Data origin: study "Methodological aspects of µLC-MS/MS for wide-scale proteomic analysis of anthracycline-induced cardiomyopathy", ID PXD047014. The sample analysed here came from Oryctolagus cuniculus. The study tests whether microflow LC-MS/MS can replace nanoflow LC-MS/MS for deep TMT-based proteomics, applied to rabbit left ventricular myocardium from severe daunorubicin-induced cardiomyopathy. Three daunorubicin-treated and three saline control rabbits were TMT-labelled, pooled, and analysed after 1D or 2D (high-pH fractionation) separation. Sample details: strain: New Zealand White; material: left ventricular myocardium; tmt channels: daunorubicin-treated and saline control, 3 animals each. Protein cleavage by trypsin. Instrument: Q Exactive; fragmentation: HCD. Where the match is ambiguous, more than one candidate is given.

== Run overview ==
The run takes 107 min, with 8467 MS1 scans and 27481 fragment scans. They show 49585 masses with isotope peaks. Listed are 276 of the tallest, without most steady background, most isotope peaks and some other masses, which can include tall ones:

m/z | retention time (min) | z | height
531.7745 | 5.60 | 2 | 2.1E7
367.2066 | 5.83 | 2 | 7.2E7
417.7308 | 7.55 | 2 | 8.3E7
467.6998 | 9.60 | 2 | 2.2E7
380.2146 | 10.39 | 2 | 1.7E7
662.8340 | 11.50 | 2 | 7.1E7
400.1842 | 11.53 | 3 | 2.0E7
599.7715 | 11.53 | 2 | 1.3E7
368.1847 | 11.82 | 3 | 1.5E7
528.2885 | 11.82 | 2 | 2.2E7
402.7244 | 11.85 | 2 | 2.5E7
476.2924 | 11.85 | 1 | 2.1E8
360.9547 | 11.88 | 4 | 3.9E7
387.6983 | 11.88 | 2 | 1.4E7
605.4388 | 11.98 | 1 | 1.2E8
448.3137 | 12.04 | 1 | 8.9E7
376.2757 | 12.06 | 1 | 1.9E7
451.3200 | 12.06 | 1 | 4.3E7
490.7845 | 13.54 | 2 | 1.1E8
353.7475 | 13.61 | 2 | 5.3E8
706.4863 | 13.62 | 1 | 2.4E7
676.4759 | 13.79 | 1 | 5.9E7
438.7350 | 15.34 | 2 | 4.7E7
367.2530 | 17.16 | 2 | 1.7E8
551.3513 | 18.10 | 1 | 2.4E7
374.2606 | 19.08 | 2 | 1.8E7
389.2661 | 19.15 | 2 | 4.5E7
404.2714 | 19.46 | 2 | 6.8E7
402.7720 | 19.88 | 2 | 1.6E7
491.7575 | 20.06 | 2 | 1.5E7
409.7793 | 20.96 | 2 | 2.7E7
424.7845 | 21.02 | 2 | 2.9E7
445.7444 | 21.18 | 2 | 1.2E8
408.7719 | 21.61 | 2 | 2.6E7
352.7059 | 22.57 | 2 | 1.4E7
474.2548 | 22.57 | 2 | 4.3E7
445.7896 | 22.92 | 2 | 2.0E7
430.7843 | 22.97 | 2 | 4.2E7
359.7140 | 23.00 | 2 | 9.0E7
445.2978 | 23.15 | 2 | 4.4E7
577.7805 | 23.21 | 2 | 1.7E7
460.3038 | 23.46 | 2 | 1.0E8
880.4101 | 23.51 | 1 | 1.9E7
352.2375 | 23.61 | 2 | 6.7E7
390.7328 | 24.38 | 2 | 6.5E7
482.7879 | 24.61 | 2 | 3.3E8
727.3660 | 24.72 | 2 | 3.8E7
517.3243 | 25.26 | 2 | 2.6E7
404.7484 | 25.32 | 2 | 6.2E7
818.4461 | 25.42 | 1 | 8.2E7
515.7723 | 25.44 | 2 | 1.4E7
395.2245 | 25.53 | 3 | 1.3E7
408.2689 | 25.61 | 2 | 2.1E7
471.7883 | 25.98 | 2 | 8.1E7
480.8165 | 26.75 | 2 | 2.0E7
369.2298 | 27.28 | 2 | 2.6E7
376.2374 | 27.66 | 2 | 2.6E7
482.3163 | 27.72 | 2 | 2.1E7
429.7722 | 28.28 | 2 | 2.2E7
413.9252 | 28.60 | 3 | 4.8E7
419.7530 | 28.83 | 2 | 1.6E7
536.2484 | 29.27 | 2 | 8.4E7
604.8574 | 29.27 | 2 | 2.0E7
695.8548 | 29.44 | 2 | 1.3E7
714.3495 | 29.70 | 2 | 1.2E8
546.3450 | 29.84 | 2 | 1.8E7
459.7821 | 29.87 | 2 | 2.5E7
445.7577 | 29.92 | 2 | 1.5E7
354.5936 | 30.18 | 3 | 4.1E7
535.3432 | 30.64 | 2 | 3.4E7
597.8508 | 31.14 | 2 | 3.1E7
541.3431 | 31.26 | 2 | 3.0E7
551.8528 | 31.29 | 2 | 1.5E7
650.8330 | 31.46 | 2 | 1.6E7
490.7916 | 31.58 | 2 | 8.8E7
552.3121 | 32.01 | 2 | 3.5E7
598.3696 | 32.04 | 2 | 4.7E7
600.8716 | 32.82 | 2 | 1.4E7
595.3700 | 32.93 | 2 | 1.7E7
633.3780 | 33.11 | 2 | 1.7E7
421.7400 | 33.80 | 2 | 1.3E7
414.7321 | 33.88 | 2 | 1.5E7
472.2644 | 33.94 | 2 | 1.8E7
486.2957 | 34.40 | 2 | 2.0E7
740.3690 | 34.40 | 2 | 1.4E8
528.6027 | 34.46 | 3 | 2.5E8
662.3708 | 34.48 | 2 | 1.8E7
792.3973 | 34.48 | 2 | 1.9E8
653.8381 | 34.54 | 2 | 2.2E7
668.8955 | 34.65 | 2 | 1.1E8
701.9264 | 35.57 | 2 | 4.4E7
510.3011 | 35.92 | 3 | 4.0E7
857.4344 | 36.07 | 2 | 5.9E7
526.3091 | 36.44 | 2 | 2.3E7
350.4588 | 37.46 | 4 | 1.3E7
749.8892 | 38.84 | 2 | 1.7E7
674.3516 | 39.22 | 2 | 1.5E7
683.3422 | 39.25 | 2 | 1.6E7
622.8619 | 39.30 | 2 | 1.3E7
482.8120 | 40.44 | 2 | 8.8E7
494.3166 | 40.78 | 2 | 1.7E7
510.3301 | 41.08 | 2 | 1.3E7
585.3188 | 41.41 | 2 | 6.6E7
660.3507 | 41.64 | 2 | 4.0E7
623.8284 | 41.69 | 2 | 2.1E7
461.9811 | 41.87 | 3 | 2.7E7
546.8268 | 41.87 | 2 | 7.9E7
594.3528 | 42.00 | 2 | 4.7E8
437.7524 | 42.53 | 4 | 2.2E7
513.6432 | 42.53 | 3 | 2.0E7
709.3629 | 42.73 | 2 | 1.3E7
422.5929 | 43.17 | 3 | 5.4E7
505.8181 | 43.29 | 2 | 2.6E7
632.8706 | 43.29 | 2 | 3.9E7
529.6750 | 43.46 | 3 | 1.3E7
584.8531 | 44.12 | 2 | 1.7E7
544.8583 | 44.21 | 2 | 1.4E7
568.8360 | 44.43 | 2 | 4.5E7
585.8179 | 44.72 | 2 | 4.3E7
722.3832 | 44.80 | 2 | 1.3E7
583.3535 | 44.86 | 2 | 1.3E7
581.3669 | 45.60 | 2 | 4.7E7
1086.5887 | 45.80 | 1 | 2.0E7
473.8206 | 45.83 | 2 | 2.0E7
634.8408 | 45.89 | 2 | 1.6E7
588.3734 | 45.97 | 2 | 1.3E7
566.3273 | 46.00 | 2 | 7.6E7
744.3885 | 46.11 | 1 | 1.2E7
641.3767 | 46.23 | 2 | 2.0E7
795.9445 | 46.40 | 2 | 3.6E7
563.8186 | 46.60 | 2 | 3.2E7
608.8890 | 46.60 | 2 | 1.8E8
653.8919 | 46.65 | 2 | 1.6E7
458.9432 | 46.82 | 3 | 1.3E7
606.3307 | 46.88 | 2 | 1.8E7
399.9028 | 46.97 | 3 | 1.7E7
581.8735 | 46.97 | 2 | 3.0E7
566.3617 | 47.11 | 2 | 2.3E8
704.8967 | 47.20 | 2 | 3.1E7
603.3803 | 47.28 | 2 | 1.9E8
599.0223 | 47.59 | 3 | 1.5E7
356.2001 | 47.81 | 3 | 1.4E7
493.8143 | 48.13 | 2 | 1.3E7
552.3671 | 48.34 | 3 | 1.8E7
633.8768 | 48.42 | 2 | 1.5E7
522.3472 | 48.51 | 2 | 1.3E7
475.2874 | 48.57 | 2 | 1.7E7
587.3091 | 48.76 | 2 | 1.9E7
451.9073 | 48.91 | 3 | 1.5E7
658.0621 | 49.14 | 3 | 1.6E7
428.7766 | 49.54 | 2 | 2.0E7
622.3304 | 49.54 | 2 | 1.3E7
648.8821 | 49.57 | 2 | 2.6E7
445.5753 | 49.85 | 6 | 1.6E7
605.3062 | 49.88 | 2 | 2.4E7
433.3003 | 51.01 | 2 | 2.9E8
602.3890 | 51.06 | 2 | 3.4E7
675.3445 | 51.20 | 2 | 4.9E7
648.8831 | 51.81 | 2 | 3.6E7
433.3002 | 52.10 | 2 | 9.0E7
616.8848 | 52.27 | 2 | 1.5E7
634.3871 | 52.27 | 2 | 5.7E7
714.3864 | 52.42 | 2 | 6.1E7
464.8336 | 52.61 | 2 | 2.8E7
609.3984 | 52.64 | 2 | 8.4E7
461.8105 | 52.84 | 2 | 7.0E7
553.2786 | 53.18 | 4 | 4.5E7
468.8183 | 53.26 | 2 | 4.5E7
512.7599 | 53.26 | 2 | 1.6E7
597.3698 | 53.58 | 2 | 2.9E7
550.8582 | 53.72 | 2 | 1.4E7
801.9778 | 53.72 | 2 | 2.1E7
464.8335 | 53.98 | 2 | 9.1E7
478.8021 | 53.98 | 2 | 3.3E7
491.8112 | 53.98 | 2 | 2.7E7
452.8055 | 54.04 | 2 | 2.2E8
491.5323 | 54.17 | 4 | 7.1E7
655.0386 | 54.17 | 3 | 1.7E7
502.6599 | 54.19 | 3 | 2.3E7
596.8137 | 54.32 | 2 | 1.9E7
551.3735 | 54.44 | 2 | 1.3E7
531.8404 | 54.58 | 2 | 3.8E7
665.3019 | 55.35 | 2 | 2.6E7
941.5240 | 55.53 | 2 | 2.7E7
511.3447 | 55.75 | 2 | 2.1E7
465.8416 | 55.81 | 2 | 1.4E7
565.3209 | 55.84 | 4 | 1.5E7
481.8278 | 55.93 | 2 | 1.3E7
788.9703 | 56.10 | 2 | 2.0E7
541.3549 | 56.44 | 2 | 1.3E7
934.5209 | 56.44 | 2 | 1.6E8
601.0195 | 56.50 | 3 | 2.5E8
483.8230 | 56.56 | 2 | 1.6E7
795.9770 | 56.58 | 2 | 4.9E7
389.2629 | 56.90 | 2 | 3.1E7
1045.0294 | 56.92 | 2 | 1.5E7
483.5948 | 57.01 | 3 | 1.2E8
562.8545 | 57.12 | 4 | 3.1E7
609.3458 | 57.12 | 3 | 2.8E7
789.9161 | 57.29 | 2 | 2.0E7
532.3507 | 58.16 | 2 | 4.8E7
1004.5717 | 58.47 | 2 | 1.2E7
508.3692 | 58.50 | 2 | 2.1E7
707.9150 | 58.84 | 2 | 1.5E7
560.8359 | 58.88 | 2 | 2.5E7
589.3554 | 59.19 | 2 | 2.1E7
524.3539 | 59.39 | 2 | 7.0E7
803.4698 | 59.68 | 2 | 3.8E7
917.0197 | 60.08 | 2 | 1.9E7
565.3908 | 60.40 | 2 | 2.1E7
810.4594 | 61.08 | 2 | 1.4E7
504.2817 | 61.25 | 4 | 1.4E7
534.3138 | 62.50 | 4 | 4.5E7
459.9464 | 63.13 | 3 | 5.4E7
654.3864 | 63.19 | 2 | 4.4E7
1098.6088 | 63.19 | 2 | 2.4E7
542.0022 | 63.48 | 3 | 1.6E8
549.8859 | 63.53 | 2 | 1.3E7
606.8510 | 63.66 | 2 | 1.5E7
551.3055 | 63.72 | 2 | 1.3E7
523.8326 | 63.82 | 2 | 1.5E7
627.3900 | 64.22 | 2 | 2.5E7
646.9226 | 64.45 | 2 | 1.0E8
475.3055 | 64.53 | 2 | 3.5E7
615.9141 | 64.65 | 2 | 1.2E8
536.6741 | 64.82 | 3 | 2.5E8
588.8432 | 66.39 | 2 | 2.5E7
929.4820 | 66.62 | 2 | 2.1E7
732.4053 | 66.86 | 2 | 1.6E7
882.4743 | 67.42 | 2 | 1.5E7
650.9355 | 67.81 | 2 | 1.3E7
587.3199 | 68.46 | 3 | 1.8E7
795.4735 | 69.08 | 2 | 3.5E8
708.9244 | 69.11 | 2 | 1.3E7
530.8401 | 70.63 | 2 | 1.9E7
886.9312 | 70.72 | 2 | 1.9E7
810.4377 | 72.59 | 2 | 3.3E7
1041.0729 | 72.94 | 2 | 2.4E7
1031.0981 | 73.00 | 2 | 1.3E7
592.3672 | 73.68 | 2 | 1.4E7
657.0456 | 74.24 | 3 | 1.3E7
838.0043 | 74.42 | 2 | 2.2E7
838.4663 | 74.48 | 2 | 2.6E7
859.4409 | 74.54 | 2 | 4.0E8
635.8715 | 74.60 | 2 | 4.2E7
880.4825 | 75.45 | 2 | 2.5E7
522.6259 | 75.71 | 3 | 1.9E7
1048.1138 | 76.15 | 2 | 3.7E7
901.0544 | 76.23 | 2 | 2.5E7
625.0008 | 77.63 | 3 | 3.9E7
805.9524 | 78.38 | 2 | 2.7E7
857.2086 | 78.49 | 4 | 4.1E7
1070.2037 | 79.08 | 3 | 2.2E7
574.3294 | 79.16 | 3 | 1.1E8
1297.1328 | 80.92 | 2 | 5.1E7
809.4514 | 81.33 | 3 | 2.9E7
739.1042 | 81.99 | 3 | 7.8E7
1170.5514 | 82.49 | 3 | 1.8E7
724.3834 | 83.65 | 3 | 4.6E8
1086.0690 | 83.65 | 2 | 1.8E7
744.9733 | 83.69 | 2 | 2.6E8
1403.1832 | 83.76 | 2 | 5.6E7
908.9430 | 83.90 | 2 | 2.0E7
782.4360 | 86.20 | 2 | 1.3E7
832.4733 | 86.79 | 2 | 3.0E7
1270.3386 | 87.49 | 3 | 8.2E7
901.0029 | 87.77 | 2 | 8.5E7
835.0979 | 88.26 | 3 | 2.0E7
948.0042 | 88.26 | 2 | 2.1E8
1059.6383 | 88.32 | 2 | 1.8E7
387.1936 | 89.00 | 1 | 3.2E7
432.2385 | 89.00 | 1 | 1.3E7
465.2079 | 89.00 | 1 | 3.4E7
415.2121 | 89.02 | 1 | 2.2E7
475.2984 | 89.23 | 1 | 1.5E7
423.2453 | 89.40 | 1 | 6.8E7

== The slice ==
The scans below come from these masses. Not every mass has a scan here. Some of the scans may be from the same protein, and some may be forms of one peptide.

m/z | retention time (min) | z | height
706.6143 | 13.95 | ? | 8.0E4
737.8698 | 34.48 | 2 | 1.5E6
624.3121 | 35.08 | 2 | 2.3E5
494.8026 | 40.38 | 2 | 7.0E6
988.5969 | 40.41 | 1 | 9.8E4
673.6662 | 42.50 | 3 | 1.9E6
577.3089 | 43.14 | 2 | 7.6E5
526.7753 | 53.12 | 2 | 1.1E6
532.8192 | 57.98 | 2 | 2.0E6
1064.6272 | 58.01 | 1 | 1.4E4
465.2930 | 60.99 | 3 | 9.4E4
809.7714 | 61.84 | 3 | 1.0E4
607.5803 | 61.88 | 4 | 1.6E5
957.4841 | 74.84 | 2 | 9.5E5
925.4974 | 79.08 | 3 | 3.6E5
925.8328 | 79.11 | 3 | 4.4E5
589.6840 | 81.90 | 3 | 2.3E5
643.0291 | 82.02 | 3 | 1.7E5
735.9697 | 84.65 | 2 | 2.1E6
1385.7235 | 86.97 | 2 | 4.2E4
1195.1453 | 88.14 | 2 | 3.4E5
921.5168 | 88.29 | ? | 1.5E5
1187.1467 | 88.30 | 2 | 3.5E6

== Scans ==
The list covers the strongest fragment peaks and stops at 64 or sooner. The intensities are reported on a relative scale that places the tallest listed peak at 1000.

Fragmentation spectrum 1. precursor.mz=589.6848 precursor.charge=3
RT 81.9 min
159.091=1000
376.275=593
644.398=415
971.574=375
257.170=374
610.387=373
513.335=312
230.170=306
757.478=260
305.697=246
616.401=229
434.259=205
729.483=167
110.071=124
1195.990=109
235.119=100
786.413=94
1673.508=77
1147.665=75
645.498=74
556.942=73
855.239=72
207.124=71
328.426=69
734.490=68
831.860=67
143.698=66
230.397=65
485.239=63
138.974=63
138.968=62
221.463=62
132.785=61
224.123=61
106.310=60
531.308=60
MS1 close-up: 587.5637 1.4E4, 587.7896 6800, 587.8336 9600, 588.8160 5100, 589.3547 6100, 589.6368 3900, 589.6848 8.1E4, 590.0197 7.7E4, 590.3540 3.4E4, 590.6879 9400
Candidates:
  (+229.16)-FGPLIVDWPHK(+229.16) (confidence 0.99)
Marked peaks: 110.071 (Imm-H), 159.091 (Imm-W), 207.124 (int(PH-CO)), 230.170 (tag ion), 235.119 (int(PH)), 257.170 (y2++), 305.697 (y3++), 376.275 (y1), 434.259 (b2), 513.335 (y2), 531.308 (b3), 610.387 (y3), 616.401 (a4), 644.398 (b4), 729.483 (a5), 757.478 (b5), 971.574 (b7)

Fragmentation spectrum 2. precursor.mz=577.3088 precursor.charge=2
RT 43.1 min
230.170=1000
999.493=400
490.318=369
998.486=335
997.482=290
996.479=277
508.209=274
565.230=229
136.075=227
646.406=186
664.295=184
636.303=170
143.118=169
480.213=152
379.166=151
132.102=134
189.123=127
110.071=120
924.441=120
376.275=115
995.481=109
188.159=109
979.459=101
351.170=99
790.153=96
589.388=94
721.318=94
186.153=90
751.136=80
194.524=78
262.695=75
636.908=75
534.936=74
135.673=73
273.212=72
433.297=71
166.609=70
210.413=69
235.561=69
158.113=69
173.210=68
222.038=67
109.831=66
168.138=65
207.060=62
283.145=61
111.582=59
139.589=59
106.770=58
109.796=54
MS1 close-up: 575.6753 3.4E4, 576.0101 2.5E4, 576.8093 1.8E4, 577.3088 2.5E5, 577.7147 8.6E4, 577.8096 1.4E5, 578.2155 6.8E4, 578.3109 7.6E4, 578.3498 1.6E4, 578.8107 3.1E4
Candidates:
  (+229.16)-C(+45.99)EGVGGK(+229.16) (confidence 0.99)
Marked peaks: 230.170 (tag ion), 351.170 (a1), 376.275 (y1), 379.166 (b1), 433.297 (y2), 480.213 (a2), 490.318 (y3), 508.209 (b2), 565.230 (b3), 589.388 (y4), 636.303 (a4), 646.406 (y5), 664.295 (b4), 721.318 (b5)

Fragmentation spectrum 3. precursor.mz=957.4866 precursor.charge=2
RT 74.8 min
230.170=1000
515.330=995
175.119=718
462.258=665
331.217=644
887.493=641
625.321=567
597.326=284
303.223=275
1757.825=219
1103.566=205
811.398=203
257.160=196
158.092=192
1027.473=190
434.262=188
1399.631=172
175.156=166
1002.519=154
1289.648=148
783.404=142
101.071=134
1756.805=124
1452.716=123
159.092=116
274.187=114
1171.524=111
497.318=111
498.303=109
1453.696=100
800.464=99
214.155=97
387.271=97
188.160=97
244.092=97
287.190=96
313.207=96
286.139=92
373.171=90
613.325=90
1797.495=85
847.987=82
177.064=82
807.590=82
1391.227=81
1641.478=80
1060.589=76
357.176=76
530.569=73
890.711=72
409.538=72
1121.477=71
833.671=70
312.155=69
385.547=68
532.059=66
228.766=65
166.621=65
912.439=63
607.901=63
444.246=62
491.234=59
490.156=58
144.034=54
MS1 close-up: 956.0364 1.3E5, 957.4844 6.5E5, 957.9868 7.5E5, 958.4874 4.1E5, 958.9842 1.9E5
Candidates:
  (+229.16)-TMYWTDSGLDQIVR (confidence 0.99)
Marked peaks: 101.071 (Imm-Q), 158.092 (y1-NH3), 159.092 (Imm-W), 175.119 (y1), 230.170 (tag ion), 244.092 (int(DQ)), 257.160 (y2-NH3), 274.187 (y2), 286.139 (int(GLD)), 303.223 (a1), 331.217 (b1), 357.176 (int(LDQ)), 373.171 (int(DSGL)), 387.271 (y3), 434.262 (a2), 444.246 (y8++), 462.258 (b2), 497.318 (y4-H2O), 498.303 (y4-NH3), 515.330 (y4), 597.326 (a3), 613.325 (y5-NH3), 625.321 (b3), 783.404 (a4), 800.464 (y7), 811.398 (b4), 887.493 (y8), 912.439 (b5), 1002.519 (y9), 1027.473 (b6), 1103.566 (y10), 1171.524 (b8), 1289.648 (y11), 1399.631 (b10), 1452.716 (y12)

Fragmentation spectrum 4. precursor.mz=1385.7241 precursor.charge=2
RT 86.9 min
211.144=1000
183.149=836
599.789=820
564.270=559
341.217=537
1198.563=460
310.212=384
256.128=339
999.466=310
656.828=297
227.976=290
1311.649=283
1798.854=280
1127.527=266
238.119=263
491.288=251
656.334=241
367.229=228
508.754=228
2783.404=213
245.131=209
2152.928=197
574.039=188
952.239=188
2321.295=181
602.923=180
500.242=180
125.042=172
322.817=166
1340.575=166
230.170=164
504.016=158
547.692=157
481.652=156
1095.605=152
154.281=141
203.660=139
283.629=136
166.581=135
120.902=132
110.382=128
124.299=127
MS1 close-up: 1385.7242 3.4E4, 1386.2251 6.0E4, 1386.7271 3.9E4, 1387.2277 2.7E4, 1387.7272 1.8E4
Candidates:
  (+229.16)-HLEGMSDQAIMELNLPTGIPIVY (confidence 0.90)
Marked peaks: 230.170 (tag ion), 367.229 (b1), 491.288 (y4), 999.466 (b7), 1127.527 (b8), 1198.563 (b9), 1311.649 (b10), 1798.854 (b14)

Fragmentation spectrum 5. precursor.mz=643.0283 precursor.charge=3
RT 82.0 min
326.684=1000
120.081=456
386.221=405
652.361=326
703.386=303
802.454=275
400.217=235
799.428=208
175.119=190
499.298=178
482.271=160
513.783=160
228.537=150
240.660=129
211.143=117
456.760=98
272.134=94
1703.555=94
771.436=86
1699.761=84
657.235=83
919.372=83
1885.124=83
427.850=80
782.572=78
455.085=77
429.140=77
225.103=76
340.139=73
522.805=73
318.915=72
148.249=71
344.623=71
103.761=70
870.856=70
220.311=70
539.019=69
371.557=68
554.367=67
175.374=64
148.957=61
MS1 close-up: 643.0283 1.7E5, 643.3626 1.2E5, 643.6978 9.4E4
Candidates:
  (+229.16)-LHGDFLNVVGFPLNR (confidence 0.99)
Marked peaks: 120.081 (Imm-F), 175.119 (y1), 211.143 (int(PL)), 240.660 (b2++), 272.134 (y2-NH3), 326.684 (b4++), 400.217 (b5++), 456.760 (b6++), 482.271 (y4-NH3), 499.298 (y4), 513.783 (b7++), 652.361 (b4), 703.386 (y6), 771.436 (a5), 799.428 (b5), 802.454 (y7)

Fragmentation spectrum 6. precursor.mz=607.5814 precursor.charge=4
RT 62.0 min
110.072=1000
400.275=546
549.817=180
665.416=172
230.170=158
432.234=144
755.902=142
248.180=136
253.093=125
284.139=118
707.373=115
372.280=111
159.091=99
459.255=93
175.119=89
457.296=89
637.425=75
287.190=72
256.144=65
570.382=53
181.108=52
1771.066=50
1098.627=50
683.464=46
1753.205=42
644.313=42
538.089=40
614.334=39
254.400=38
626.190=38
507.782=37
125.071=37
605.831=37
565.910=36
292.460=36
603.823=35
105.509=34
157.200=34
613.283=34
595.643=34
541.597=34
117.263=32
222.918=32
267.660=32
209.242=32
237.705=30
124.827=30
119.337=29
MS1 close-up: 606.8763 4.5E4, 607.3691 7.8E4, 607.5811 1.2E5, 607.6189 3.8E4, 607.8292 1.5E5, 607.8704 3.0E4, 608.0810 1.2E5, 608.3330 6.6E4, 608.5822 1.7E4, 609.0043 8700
Candidates:
  (+229.16)-GLPPAHDPWEPK(+229.16)PDWAR (confidence 0.99)
Marked peaks: 110.072 (Imm-H), 159.091 (Imm-W), 175.119 (y1), 230.170 (tag ion), 253.093 (int(HD)), 256.144 (int(PW-CO)), 284.139 (int(PW)), 287.190 (b1), 372.280 (a2), 400.275 (b2), 432.234 (y3), 459.255 (b7++), 507.782 (b8++), 549.817 (y7++), 614.334 (y8++), 637.425 (a5), 644.313 (y5), 665.416 (b5), 707.373 (y9++), 755.902 (y10++), 1098.627 (y7)

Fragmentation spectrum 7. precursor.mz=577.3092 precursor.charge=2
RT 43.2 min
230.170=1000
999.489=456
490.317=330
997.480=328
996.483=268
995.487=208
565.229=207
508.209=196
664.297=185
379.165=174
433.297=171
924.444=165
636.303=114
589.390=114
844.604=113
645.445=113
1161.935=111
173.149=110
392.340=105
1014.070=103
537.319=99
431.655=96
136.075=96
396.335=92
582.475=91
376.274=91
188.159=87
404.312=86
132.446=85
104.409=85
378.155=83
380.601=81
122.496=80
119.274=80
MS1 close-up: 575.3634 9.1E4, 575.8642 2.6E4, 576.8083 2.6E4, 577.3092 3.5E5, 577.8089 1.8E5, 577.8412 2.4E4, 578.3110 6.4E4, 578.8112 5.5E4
Same precursor as scan 2 and at about the same time. The peaks in common include scan 2's b1, b2, b3, b4, y1, y2, y3 and y4.
Candidates:
  (+229.16)-C(+45.99)EGVGGK(+229.16) (confidence 0.99)
Marked peaks: 230.170 (tag ion), 376.274 (y1), 379.165 (b1), 433.297 (y2), 490.317 (y3), 508.209 (b2), 565.229 (b3), 589.390 (y4), 636.303 (a4), 664.297 (b4)

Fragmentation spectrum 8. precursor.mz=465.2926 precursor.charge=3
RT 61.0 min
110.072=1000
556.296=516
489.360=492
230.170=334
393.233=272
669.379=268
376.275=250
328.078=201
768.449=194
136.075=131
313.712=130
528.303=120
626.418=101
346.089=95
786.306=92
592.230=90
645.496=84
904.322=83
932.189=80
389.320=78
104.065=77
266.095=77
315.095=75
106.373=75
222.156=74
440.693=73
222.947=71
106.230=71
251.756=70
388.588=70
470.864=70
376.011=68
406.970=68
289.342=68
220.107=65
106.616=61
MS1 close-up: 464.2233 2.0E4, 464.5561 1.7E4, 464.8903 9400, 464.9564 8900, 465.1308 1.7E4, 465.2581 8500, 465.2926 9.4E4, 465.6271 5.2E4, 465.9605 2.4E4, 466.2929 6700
Candidates:
  (+229.16)-YYIVHLK(+229.16) (confidence 0.99)
Marked peaks: 110.072 (Imm-H), 136.075 (Imm-Y), 230.170 (tag ion), 313.712 (y3++), 376.275 (y1), 393.233 (b1), 489.360 (y2), 528.303 (a2), 556.296 (b2), 626.418 (y3), 669.379 (b3), 768.449 (b4)

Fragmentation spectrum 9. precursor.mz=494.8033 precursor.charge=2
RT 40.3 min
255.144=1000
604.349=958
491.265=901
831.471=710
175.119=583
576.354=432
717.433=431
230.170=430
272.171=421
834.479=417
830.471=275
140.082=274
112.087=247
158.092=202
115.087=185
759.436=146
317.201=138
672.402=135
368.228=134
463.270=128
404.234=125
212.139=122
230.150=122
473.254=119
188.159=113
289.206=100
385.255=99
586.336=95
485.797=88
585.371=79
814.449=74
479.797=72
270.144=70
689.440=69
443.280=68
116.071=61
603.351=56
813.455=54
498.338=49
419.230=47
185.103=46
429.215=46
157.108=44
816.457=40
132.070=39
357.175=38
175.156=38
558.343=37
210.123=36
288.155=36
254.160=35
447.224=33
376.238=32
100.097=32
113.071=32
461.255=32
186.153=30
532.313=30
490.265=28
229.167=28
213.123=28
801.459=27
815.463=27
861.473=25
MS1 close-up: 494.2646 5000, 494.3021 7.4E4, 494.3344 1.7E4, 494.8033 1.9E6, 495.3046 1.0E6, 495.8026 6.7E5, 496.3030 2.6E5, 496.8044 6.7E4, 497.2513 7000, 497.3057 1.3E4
Candidates:
  (+229.16)-SSSILPR (confidence 0.95)
Marked peaks: 112.087 (Imm-R-NH3), 157.108 (y1-H2O), 158.092 (y1-NH3), 175.119 (y1), 230.170 (tag ion), 254.160 (y2-H2O), 255.144 (y2-NH3), 270.144 (int(SSI-H2O)), 272.171 (y2), 288.155 (int(SSI)), 289.206 (a1), 317.201 (b1), 368.228 (y3-NH3), 376.238 (a2), 385.255 (y3), 404.234 (b2), 463.270 (a3), 473.254 (b3-H2O), 485.797 (prec-H2O++), 491.265 (b3), 498.338 (y4), 576.354 (a4), 585.371 (y5), 586.336 (b4-H2O), 604.349 (b4), 672.402 (y6), 689.440 (a5), 717.433 (b5)

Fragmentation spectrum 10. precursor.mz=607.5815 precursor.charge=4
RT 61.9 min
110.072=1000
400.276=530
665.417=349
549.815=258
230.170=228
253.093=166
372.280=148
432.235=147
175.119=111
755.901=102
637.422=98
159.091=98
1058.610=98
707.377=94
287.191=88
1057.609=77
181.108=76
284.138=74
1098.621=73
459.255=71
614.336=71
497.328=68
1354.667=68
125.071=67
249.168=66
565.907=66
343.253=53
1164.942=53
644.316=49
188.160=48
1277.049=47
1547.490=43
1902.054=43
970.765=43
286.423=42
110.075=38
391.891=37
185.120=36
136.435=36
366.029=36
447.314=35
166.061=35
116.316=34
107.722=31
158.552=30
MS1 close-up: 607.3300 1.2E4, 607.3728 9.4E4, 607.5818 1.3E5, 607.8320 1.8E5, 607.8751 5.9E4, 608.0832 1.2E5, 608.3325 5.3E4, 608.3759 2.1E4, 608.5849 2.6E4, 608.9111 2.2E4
Same precursor as scan 6 and at about the same time. The peaks in common include that scan's y1, y3, y5, y7, y7++, y8++, y9++ and y10++.
Candidates:
  (+229.16)-GLPPAHDPWEPK(+229.16)PDWAR (confidence 0.99)
Marked peaks: 110.072 (Imm-H), 159.091 (Imm-W), 175.119 (y1), 230.170 (tag ion), 253.093 (int(HD)), 284.138 (int(PW)), 287.191 (b1), 372.280 (a2), 400.276 (b2), 432.235 (y3), 459.255 (b7++), 497.328 (b3), 549.815 (y7++), 614.336 (y8++), 637.422 (a5), 644.316 (y5), 665.417 (b5), 707.377 (y9++), 755.901 (y10++), 1098.621 (y7)

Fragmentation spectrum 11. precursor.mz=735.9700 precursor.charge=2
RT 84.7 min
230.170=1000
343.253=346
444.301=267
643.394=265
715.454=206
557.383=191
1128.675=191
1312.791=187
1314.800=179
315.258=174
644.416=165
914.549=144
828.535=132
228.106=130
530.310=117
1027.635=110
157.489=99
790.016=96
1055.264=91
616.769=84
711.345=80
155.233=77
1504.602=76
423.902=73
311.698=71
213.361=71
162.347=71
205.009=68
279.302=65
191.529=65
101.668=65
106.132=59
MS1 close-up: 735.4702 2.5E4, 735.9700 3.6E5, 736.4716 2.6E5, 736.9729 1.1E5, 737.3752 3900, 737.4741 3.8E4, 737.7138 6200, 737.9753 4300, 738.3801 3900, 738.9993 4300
Candidates: not identified

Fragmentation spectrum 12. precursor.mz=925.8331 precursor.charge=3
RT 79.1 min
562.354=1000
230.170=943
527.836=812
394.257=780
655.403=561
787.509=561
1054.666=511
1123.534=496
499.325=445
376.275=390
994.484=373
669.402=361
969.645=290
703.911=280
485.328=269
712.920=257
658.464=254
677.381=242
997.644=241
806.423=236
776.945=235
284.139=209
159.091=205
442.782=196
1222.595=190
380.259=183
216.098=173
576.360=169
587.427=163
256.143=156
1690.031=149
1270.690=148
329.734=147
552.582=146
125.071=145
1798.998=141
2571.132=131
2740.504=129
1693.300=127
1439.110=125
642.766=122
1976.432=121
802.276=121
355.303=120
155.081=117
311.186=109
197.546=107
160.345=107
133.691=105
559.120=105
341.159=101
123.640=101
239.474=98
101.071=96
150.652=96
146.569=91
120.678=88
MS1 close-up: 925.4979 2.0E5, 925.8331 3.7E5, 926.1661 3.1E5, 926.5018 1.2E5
Candidates:
  (+229.16)-K(+229.16)AEPLGPWSQVEGMEDWK(+229.16) picked at isotope +1 (confidence 0.99)
Marked peaks: 101.071 (Imm-Q), 155.081 (int(GP)), 159.091 (Imm-W), 216.098 (int(SQ)), 230.170 (tag ion), 256.143 (int(PW-CO)), 284.139 (int(PW)), 329.734 (b2++), 341.159 (int(GPW)), 376.275 (y1), 394.257 (b3++), 442.782 (b4++), 499.325 (b5++), 527.836 (b6++), 562.354 (y2), 576.360 (b7++), 587.427 (b1), 658.464 (b2), 669.402 (b8++), 677.381 (y3), 703.911 (b9-H2O++), 712.920 (b9++), 776.945 (b10++), 787.509 (b3), 806.423 (y4), 969.645 (a5), 994.484 (y6), 997.644 (b5), 1054.666 (b6), 1123.534 (y7), 1222.595 (y8)

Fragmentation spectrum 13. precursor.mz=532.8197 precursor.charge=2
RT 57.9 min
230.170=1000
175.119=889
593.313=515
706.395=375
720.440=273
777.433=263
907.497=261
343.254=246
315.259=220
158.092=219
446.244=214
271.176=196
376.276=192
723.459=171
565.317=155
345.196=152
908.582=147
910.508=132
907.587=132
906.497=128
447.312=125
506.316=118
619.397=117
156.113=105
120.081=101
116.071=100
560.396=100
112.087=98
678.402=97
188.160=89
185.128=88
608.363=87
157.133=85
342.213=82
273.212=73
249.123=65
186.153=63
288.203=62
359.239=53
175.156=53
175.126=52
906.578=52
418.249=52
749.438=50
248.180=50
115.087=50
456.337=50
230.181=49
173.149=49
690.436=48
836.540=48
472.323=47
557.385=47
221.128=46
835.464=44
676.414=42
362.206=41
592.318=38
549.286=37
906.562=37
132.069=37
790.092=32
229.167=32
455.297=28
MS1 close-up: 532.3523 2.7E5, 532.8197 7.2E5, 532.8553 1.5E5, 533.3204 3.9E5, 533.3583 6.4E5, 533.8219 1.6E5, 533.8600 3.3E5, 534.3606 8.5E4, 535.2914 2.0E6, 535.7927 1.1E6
Candidates:
  (+229.16)-DTFIALR (confidence 0.99)
Marked peaks: 112.087 (Imm-R-NH3), 120.081 (Imm-F), 157.133 (int(IA-CO)), 158.092 (y1-NH3), 175.119 (y1), 185.128 (int(IA)), 221.128 (int(TF-CO)), 230.170 (tag ion), 249.123 (int(TF)), 271.176 (y2-NH3), 288.203 (y2), 342.213 (y3-NH3), 345.196 (b1), 359.239 (y3), 362.206 (int(TFI)), 418.249 (a2), 446.244 (b2), 455.297 (y4-NH3), 472.323 (y4), 565.317 (a3), 593.313 (b3), 619.397 (y5), 678.402 (a4), 706.395 (b4), 720.440 (y6), 749.438 (a5), 777.433 (b5)

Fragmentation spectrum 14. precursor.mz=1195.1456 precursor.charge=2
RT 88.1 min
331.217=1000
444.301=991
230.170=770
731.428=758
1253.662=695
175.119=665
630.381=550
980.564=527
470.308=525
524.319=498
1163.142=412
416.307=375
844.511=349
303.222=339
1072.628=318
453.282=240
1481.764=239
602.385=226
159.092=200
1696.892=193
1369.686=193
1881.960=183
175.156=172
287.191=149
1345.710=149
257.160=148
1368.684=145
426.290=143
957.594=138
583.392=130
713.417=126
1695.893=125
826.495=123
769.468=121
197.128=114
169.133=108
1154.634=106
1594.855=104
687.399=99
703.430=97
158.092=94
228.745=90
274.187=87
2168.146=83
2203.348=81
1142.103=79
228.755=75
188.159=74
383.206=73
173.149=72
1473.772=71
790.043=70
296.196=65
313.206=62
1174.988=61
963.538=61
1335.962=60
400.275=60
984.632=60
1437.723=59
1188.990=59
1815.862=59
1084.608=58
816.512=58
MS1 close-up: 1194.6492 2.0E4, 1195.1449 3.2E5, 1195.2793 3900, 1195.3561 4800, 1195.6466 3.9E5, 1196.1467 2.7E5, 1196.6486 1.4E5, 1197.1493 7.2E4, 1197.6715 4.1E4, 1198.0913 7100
Candidates:
  (+229.16)-TLWTILDGTDQM(+15.99)WLPVVR (confidence 0.99)
Marked peaks: 158.092 (y1-NH3), 159.092 (Imm-W), 169.133 (int(PV-CO)), 175.119 (y1), 197.128 (int(PV)), 230.170 (tag ion), 257.160 (y2-NH3), 274.187 (y2), 296.196 (int(PVV)), 303.222 (a1), 331.217 (b1), 416.307 (a2), 426.290 (b2-H2O), 444.301 (b2), 453.282 (y4-NH3), 470.308 (y4), 583.392 (y5), 602.385 (a3), 630.381 (b3), 703.430 (a4), 713.417 (b4-H2O), 731.428 (b4), 769.468 (y6), 816.512 (a5), 826.495 (b5-H2O), 844.511 (b5), 957.594 (b6), 980.564 (y8-CH4SO), 1072.628 (b7), 1163.142 (prec-CH4SO++), 1253.662 (y11-CH4SO), 1345.710 (b10), 1368.684 (y12-CH4SO), 1369.686 (y12-CH4SO 13C), 1473.772 (b11), 1481.764 (y13-CH4SO), 1594.855 (y14-CH4SO), 1695.893 (y15-CH4SO), 1696.892 (y15-CH4SO 13C)

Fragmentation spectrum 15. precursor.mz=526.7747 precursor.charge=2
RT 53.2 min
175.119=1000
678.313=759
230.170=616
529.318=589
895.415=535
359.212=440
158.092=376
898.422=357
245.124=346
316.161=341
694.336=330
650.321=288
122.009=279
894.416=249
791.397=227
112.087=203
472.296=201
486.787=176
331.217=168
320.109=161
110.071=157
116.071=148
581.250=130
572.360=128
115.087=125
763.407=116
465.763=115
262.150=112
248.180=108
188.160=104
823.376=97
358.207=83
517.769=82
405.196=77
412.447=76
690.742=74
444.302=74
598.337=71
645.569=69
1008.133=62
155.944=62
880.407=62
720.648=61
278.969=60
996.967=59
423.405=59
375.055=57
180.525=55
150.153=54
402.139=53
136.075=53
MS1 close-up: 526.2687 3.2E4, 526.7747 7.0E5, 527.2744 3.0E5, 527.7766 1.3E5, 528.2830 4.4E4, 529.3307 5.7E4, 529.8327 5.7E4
Candidates:
  (+229.16)-ELGC(+45.99)LSR (confidence 0.98)
Marked peaks: 112.087 (Imm-R-NH3), 158.092 (y1-NH3), 175.119 (y1), 230.170 (tag ion), 245.124 (y2-NH3), 262.150 (y2), 320.109 (int(LGC(+45.99))), 331.217 (a1), 358.207 (y3-NH3), 359.212 (b1), 444.302 (a2), 472.296 (b2), 517.769 (prec-H2O++), 529.318 (b3), 581.250 (y5), 650.321 (a4), 678.313 (b4), 694.336 (y6), 763.407 (a5), 791.397 (b5)

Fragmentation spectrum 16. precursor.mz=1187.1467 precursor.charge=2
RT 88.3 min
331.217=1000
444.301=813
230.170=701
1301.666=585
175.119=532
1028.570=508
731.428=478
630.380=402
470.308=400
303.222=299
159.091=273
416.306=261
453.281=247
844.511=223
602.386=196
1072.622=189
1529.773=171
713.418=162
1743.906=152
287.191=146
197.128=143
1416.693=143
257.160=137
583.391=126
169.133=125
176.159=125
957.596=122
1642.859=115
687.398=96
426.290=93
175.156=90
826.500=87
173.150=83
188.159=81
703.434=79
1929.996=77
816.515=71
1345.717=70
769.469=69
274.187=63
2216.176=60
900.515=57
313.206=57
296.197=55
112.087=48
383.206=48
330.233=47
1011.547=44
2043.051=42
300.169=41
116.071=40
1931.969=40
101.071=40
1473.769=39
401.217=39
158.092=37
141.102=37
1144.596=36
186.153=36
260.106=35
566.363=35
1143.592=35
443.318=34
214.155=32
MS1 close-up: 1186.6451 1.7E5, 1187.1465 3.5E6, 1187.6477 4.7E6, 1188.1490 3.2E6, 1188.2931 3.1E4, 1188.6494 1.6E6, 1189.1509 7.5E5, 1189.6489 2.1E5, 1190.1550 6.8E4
Against scan 14, the neutral mass is about 16.00 Da lighter. The peaks in common include that scan's b7, b10, b11, y1, y2, y4, y5 and y6.
Candidates:
  (+229.16)-TLWTILDGTDQMWLPVVR (confidence 0.99)
Marked peaks: 101.071 (Imm-Q), 112.087 (Imm-R-NH3), 158.092 (y1-NH3), 159.091 (Imm-W), 169.133 (int(PV-CO)), 175.119 (y1), 197.128 (int(PV)), 230.170 (tag ion), 257.160 (y2-NH3), 260.106 (int(QM)), 274.187 (y2), 296.197 (int(PVV)), 300.169 (int(LW)), 303.222 (a1), 331.217 (b1), 383.206 (int(LWT-H2O)), 401.217 (int(LWT)), 416.306 (a2), 426.290 (b2-H2O), 444.301 (b2), 453.281 (y4-NH3), 470.308 (y4), 566.363 (y5-NH3), 583.391 (y5), 602.386 (a3), 630.380 (b3), 703.434 (a4), 713.418 (b4-H2O), 731.428 (b4), 769.469 (y6), 816.515 (a5), 826.500 (b5-H2O), 844.511 (b5), 900.515 (y7), 957.596 (b6), 1011.547 (y8-NH3), 1028.570 (y8), 1072.622 (b7), 1143.592 (y9), 1144.596 (y9 13C), 1301.666 (y11), 1345.717 (b10), 1416.693 (y12), 1473.769 (b11), 1529.773 (y13), 1642.859 (y14), 1743.906 (y15), 1929.996 (y16)

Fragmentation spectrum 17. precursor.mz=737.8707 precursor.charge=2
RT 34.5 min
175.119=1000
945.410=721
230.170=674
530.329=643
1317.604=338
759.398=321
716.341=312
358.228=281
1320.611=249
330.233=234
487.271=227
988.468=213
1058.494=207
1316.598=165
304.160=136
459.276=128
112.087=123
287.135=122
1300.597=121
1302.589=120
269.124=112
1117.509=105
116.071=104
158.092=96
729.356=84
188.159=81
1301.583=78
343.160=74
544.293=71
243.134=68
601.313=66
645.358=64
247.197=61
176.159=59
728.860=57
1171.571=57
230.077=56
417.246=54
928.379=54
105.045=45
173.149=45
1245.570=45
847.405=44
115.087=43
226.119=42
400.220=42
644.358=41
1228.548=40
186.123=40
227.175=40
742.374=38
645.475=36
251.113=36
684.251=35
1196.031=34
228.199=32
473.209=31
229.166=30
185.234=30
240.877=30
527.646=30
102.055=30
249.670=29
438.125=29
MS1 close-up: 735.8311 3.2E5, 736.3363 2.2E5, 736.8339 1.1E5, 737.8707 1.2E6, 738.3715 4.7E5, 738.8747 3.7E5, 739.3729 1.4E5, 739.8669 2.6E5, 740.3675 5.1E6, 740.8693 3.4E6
Candidates:
  (+229.16)-QEGGDNDLIER (confidence 0.99)
Marked peaks: 102.055 (Imm-E), 112.087 (Imm-R-NH3), 158.092 (y1-NH3), 175.119 (y1), 227.175 (int(LI)), 230.077 (int(DN)), 230.170 (tag ion), 243.134 (int(IE)), 287.135 (y2-NH3), 304.160 (y2), 330.233 (a1), 343.160 (int(NDL)), 358.228 (b1), 400.220 (y3-NH3), 417.246 (y3), 459.276 (a2), 487.271 (b2), 530.329 (y4), 544.293 (b3), 601.313 (b4), 645.358 (y5), 716.341 (b5), 728.860 (prec-H2O++), 729.356 (prec-NH3++), 742.374 (y6-NH3), 759.398 (y6), 928.379 (b7-NH3), 945.410 (b7), 988.468 (y9), 1058.494 (b8), 1117.509 (y10), 1171.571 (b9)

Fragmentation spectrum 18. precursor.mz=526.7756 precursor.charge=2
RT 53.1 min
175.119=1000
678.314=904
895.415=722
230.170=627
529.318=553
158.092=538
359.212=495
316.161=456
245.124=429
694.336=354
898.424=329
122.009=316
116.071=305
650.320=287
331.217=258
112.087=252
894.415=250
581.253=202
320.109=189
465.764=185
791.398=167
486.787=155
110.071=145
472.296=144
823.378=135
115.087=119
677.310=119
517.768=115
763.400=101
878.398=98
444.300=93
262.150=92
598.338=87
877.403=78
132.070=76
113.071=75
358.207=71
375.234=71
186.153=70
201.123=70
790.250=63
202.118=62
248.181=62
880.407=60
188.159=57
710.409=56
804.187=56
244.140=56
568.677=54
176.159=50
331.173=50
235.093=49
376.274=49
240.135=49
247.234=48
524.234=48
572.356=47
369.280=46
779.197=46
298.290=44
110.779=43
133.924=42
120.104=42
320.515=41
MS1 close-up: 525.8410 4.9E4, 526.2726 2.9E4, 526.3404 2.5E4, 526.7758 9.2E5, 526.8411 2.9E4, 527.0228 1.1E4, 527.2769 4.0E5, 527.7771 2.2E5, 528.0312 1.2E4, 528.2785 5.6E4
The same precursor as scan 15 and at about the same time. The peaks in common include that scan's b2, b3, b4, b5, y1, y2, y5 and y6.
Candidates:
  (+229.16)-ELGC(+45.99)LSR (confidence 0.99)
Marked peaks: 112.087 (Imm-R-NH3), 158.092 (y1-NH3), 175.119 (y1), 201.123 (int(LS)), 230.170 (tag ion), 244.140 (y2-H2O), 245.124 (y2-NH3), 262.150 (y2), 320.109 (int(LGC(+45.99))), 331.217 (a1), 358.207 (y3-NH3), 359.212 (b1), 375.234 (y3), 444.300 (a2), 472.296 (b2), 517.768 (prec-H2O++), 524.234 (y4), 529.318 (b3), 581.253 (y5), 650.320 (a4), 677.310 (y6-NH3), 678.314 (b4), 694.336 (y6), 763.400 (a5), 791.398 (b5)

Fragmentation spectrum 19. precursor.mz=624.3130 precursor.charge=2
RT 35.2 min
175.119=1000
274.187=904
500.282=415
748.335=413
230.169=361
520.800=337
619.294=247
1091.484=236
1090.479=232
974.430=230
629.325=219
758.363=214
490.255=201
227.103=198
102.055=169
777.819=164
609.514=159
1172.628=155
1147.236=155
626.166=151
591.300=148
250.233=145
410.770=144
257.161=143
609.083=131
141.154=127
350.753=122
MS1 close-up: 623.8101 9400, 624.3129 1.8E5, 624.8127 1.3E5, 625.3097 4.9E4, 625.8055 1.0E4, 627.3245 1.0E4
Candidates:
  (+229.16)-MEEEPEVR (confidence 0.99)
Marked peaks: 102.055 (Imm-E), 175.119 (y1), 227.103 (int(EP)), 230.169 (tag ion), 257.161 (y2-NH3), 274.187 (y2), 490.255 (b2), 500.282 (y4), 591.300 (a3), 619.294 (b3), 629.325 (y5), 748.335 (b4), 758.363 (y6), 974.430 (b6)

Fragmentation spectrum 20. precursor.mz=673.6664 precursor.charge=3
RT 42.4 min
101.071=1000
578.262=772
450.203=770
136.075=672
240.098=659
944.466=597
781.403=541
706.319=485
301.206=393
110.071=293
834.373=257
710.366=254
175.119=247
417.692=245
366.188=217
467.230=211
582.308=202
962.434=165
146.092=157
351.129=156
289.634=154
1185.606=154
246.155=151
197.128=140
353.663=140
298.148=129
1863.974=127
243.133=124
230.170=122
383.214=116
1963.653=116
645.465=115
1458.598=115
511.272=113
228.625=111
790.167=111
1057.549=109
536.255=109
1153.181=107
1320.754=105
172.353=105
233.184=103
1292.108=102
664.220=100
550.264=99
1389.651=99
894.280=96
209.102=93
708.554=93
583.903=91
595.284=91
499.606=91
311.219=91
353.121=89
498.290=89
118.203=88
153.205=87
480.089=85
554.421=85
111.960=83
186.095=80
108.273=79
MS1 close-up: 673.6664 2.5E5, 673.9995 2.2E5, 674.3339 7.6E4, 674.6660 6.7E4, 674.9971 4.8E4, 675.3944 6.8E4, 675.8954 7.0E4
Candidates:
  (+229.16)-AC(+45.99)QQQQLYAQAQHAR (confidence 0.99)
Marked peaks: 101.071 (Imm-Q), 110.071 (Imm-H), 136.075 (Imm-Y), 175.119 (y1), 209.102 (int(HA)), 230.170 (tag ion), 246.155 (y2), 301.206 (b1), 366.188 (y3-NH3), 383.214 (y3), 450.203 (b2), 511.272 (y4), 550.264 (a3), 578.262 (b3), 582.308 (y5), 706.319 (b4), 710.366 (y6), 781.403 (y7), 834.373 (b5), 944.466 (y8), 962.434 (b6), 1057.549 (y9), 1185.606 (y10)

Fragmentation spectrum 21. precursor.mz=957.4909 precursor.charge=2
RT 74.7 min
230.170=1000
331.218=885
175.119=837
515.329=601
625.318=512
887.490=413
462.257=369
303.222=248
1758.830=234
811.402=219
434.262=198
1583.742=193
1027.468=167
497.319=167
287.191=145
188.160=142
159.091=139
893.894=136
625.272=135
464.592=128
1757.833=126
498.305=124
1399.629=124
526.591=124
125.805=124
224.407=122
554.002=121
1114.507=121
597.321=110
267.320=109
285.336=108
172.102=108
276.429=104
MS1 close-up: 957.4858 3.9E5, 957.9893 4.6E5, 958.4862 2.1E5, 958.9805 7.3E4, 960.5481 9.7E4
The same precursor as scan 3 and at about the same time. Shared peaks include scan 3's b2, b3, b4, b6, b10, y1, y4 and y8.
Candidates:
  (+229.16)-TMYWTDSGLDQIVR (confidence 0.99)
Marked peaks: 159.091 (Imm-W), 175.119 (y1), 230.170 (tag ion), 303.222 (a1), 331.218 (b1), 434.262 (a2), 462.257 (b2), 497.319 (y4-H2O), 498.305 (y4-NH3), 515.329 (y4), 597.321 (a3), 625.318 (b3), 811.402 (b4), 887.490 (y8), 1027.468 (b6), 1114.507 (b7), 1399.629 (b10), 1583.742 (y13)

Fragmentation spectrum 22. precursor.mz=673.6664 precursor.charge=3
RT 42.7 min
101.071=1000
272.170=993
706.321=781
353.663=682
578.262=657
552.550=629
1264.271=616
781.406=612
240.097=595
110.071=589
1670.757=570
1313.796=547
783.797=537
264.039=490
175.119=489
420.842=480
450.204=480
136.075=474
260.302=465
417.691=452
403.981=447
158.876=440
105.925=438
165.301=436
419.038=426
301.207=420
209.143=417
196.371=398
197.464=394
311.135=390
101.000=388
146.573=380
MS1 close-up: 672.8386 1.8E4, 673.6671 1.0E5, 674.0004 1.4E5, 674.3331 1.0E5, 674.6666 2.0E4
Same precursor as scan 20 and at about the same time. Recurring here: that scan's b1, b2, b3, b4, y1 and y7.
Candidates:
  (+229.16)-AC(+45.99)QQQQLYAQAQHAR (confidence 0.90)
Marked peaks: 101.071 (Imm-Q), 110.071 (Imm-H), 136.075 (Imm-Y), 175.119 (y1), 301.207 (b1), 450.204 (b2), 578.262 (b3), 706.321 (b4), 781.406 (y7)

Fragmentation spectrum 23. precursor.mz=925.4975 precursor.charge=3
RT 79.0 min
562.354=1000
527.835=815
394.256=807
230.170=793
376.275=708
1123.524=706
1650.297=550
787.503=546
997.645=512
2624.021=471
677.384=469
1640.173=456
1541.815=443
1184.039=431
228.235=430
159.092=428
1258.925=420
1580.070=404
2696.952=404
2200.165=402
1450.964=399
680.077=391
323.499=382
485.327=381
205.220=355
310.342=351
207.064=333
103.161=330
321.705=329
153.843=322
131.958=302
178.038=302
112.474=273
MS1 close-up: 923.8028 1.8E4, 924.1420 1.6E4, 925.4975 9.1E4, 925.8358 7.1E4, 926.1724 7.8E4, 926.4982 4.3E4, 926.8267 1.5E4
Candidates:
  (+229.16)-K(+229.16)AEPLGPWSQVEGMEDWK(+229.16) (confidence 0.90)
Marked peaks: 159.092 (Imm-W), 230.170 (tag ion), 376.275 (y1), 394.256 (b3++), 527.835 (b6++), 562.354 (y2), 677.384 (y3), 787.503 (b3), 997.645 (b5), 1123.524 (y7)

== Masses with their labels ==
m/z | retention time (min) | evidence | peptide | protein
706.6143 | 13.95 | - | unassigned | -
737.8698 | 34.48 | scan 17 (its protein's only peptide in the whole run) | (+229.16)-QEGGDNDLIER | ADSL (rests on one peptide)
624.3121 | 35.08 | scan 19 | (+229.16)-MEEEPEVR | PNN
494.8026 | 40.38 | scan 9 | (+229.16)-SSSILPR | SAMM50
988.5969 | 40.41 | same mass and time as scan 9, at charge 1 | (+229.16)-SSSILPR | SAMM50
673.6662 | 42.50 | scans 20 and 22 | (+229.16)-AC(+45.99)QQQQLYAQAQHAR | NID2
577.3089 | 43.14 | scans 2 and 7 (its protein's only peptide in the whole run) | (+229.16)-C(+45.99)EGVGGK(+229.16) | DNAJA4 (rests on one peptide)
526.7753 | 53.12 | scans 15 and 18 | (+229.16)-ELGC(+45.99)LSR | SAMM50
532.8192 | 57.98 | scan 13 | (+229.16)-DTFIALR | AGL
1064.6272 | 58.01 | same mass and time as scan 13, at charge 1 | (+229.16)-DTFIALR | AGL
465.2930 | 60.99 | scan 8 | (+229.16)-YYIVHLK(+229.16) | DYRK1A
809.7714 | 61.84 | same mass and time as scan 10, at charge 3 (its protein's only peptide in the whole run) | (+229.16)-GLPPAHDPWEPK(+229.16)PDWAR | NHERF2 (rests on one peptide)
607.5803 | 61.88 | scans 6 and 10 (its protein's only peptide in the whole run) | (+229.16)-GLPPAHDPWEPK(+229.16)PDWAR | NHERF2 (rests on one peptide)
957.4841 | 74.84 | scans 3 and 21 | (+229.16)-TMYWTDSGLDQIVR | NID2
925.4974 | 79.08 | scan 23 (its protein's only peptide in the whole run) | (+229.16)-K(+229.16)AEPLGPWSQVEGMEDWK(+229.16) | AZGP1 (rests on one peptide)
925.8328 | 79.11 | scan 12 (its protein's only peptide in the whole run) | (+229.16)-K(+229.16)AEPLGPWSQVEGMEDWK(+229.16) picked at isotope +1 | AZGP1 (rests on one peptide)
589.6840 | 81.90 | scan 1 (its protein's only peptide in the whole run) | (+229.16)-FGPLIVDWPHK(+229.16) | CPEB4 (rests on one peptide)
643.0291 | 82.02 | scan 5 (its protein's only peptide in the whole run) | (+229.16)-LHGDFLNVVGFPLNR | ASMTL (rests on one peptide)
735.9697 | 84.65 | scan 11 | unassigned | -
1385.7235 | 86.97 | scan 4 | (+229.16)-HLEGMSDQAIMELNLPTGIPIVY | PGAM2
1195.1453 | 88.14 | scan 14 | (+229.16)-TLWTILDGTDQM(+15.99)WLPVVR | PGAM2
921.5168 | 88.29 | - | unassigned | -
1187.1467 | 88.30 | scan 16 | (+229.16)-TLWTILDGTDQMWLPVVR | PGAM2

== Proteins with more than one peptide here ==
- Scans 3, 20, 21 and 22: 2 peptides of Nidogen-2 (NID2, A0A5F9CU78). These scans cover residues 867-881 and 1125-1138 of its 1388 residues.
- Scans 4, 14 and 16: 2 peptides of Phosphoglycerate mutase (PGAM2, G1U7S4). These scans cover residues 66-83 and 196-218 of its 253 residues.
- Scans 9, 15 and 18: 2 peptides of SAMM50 sorting and assembly machinery component (SAMM50, G1TNW8). These scans cover residues 234-240 and 268-274 of its 361 residues.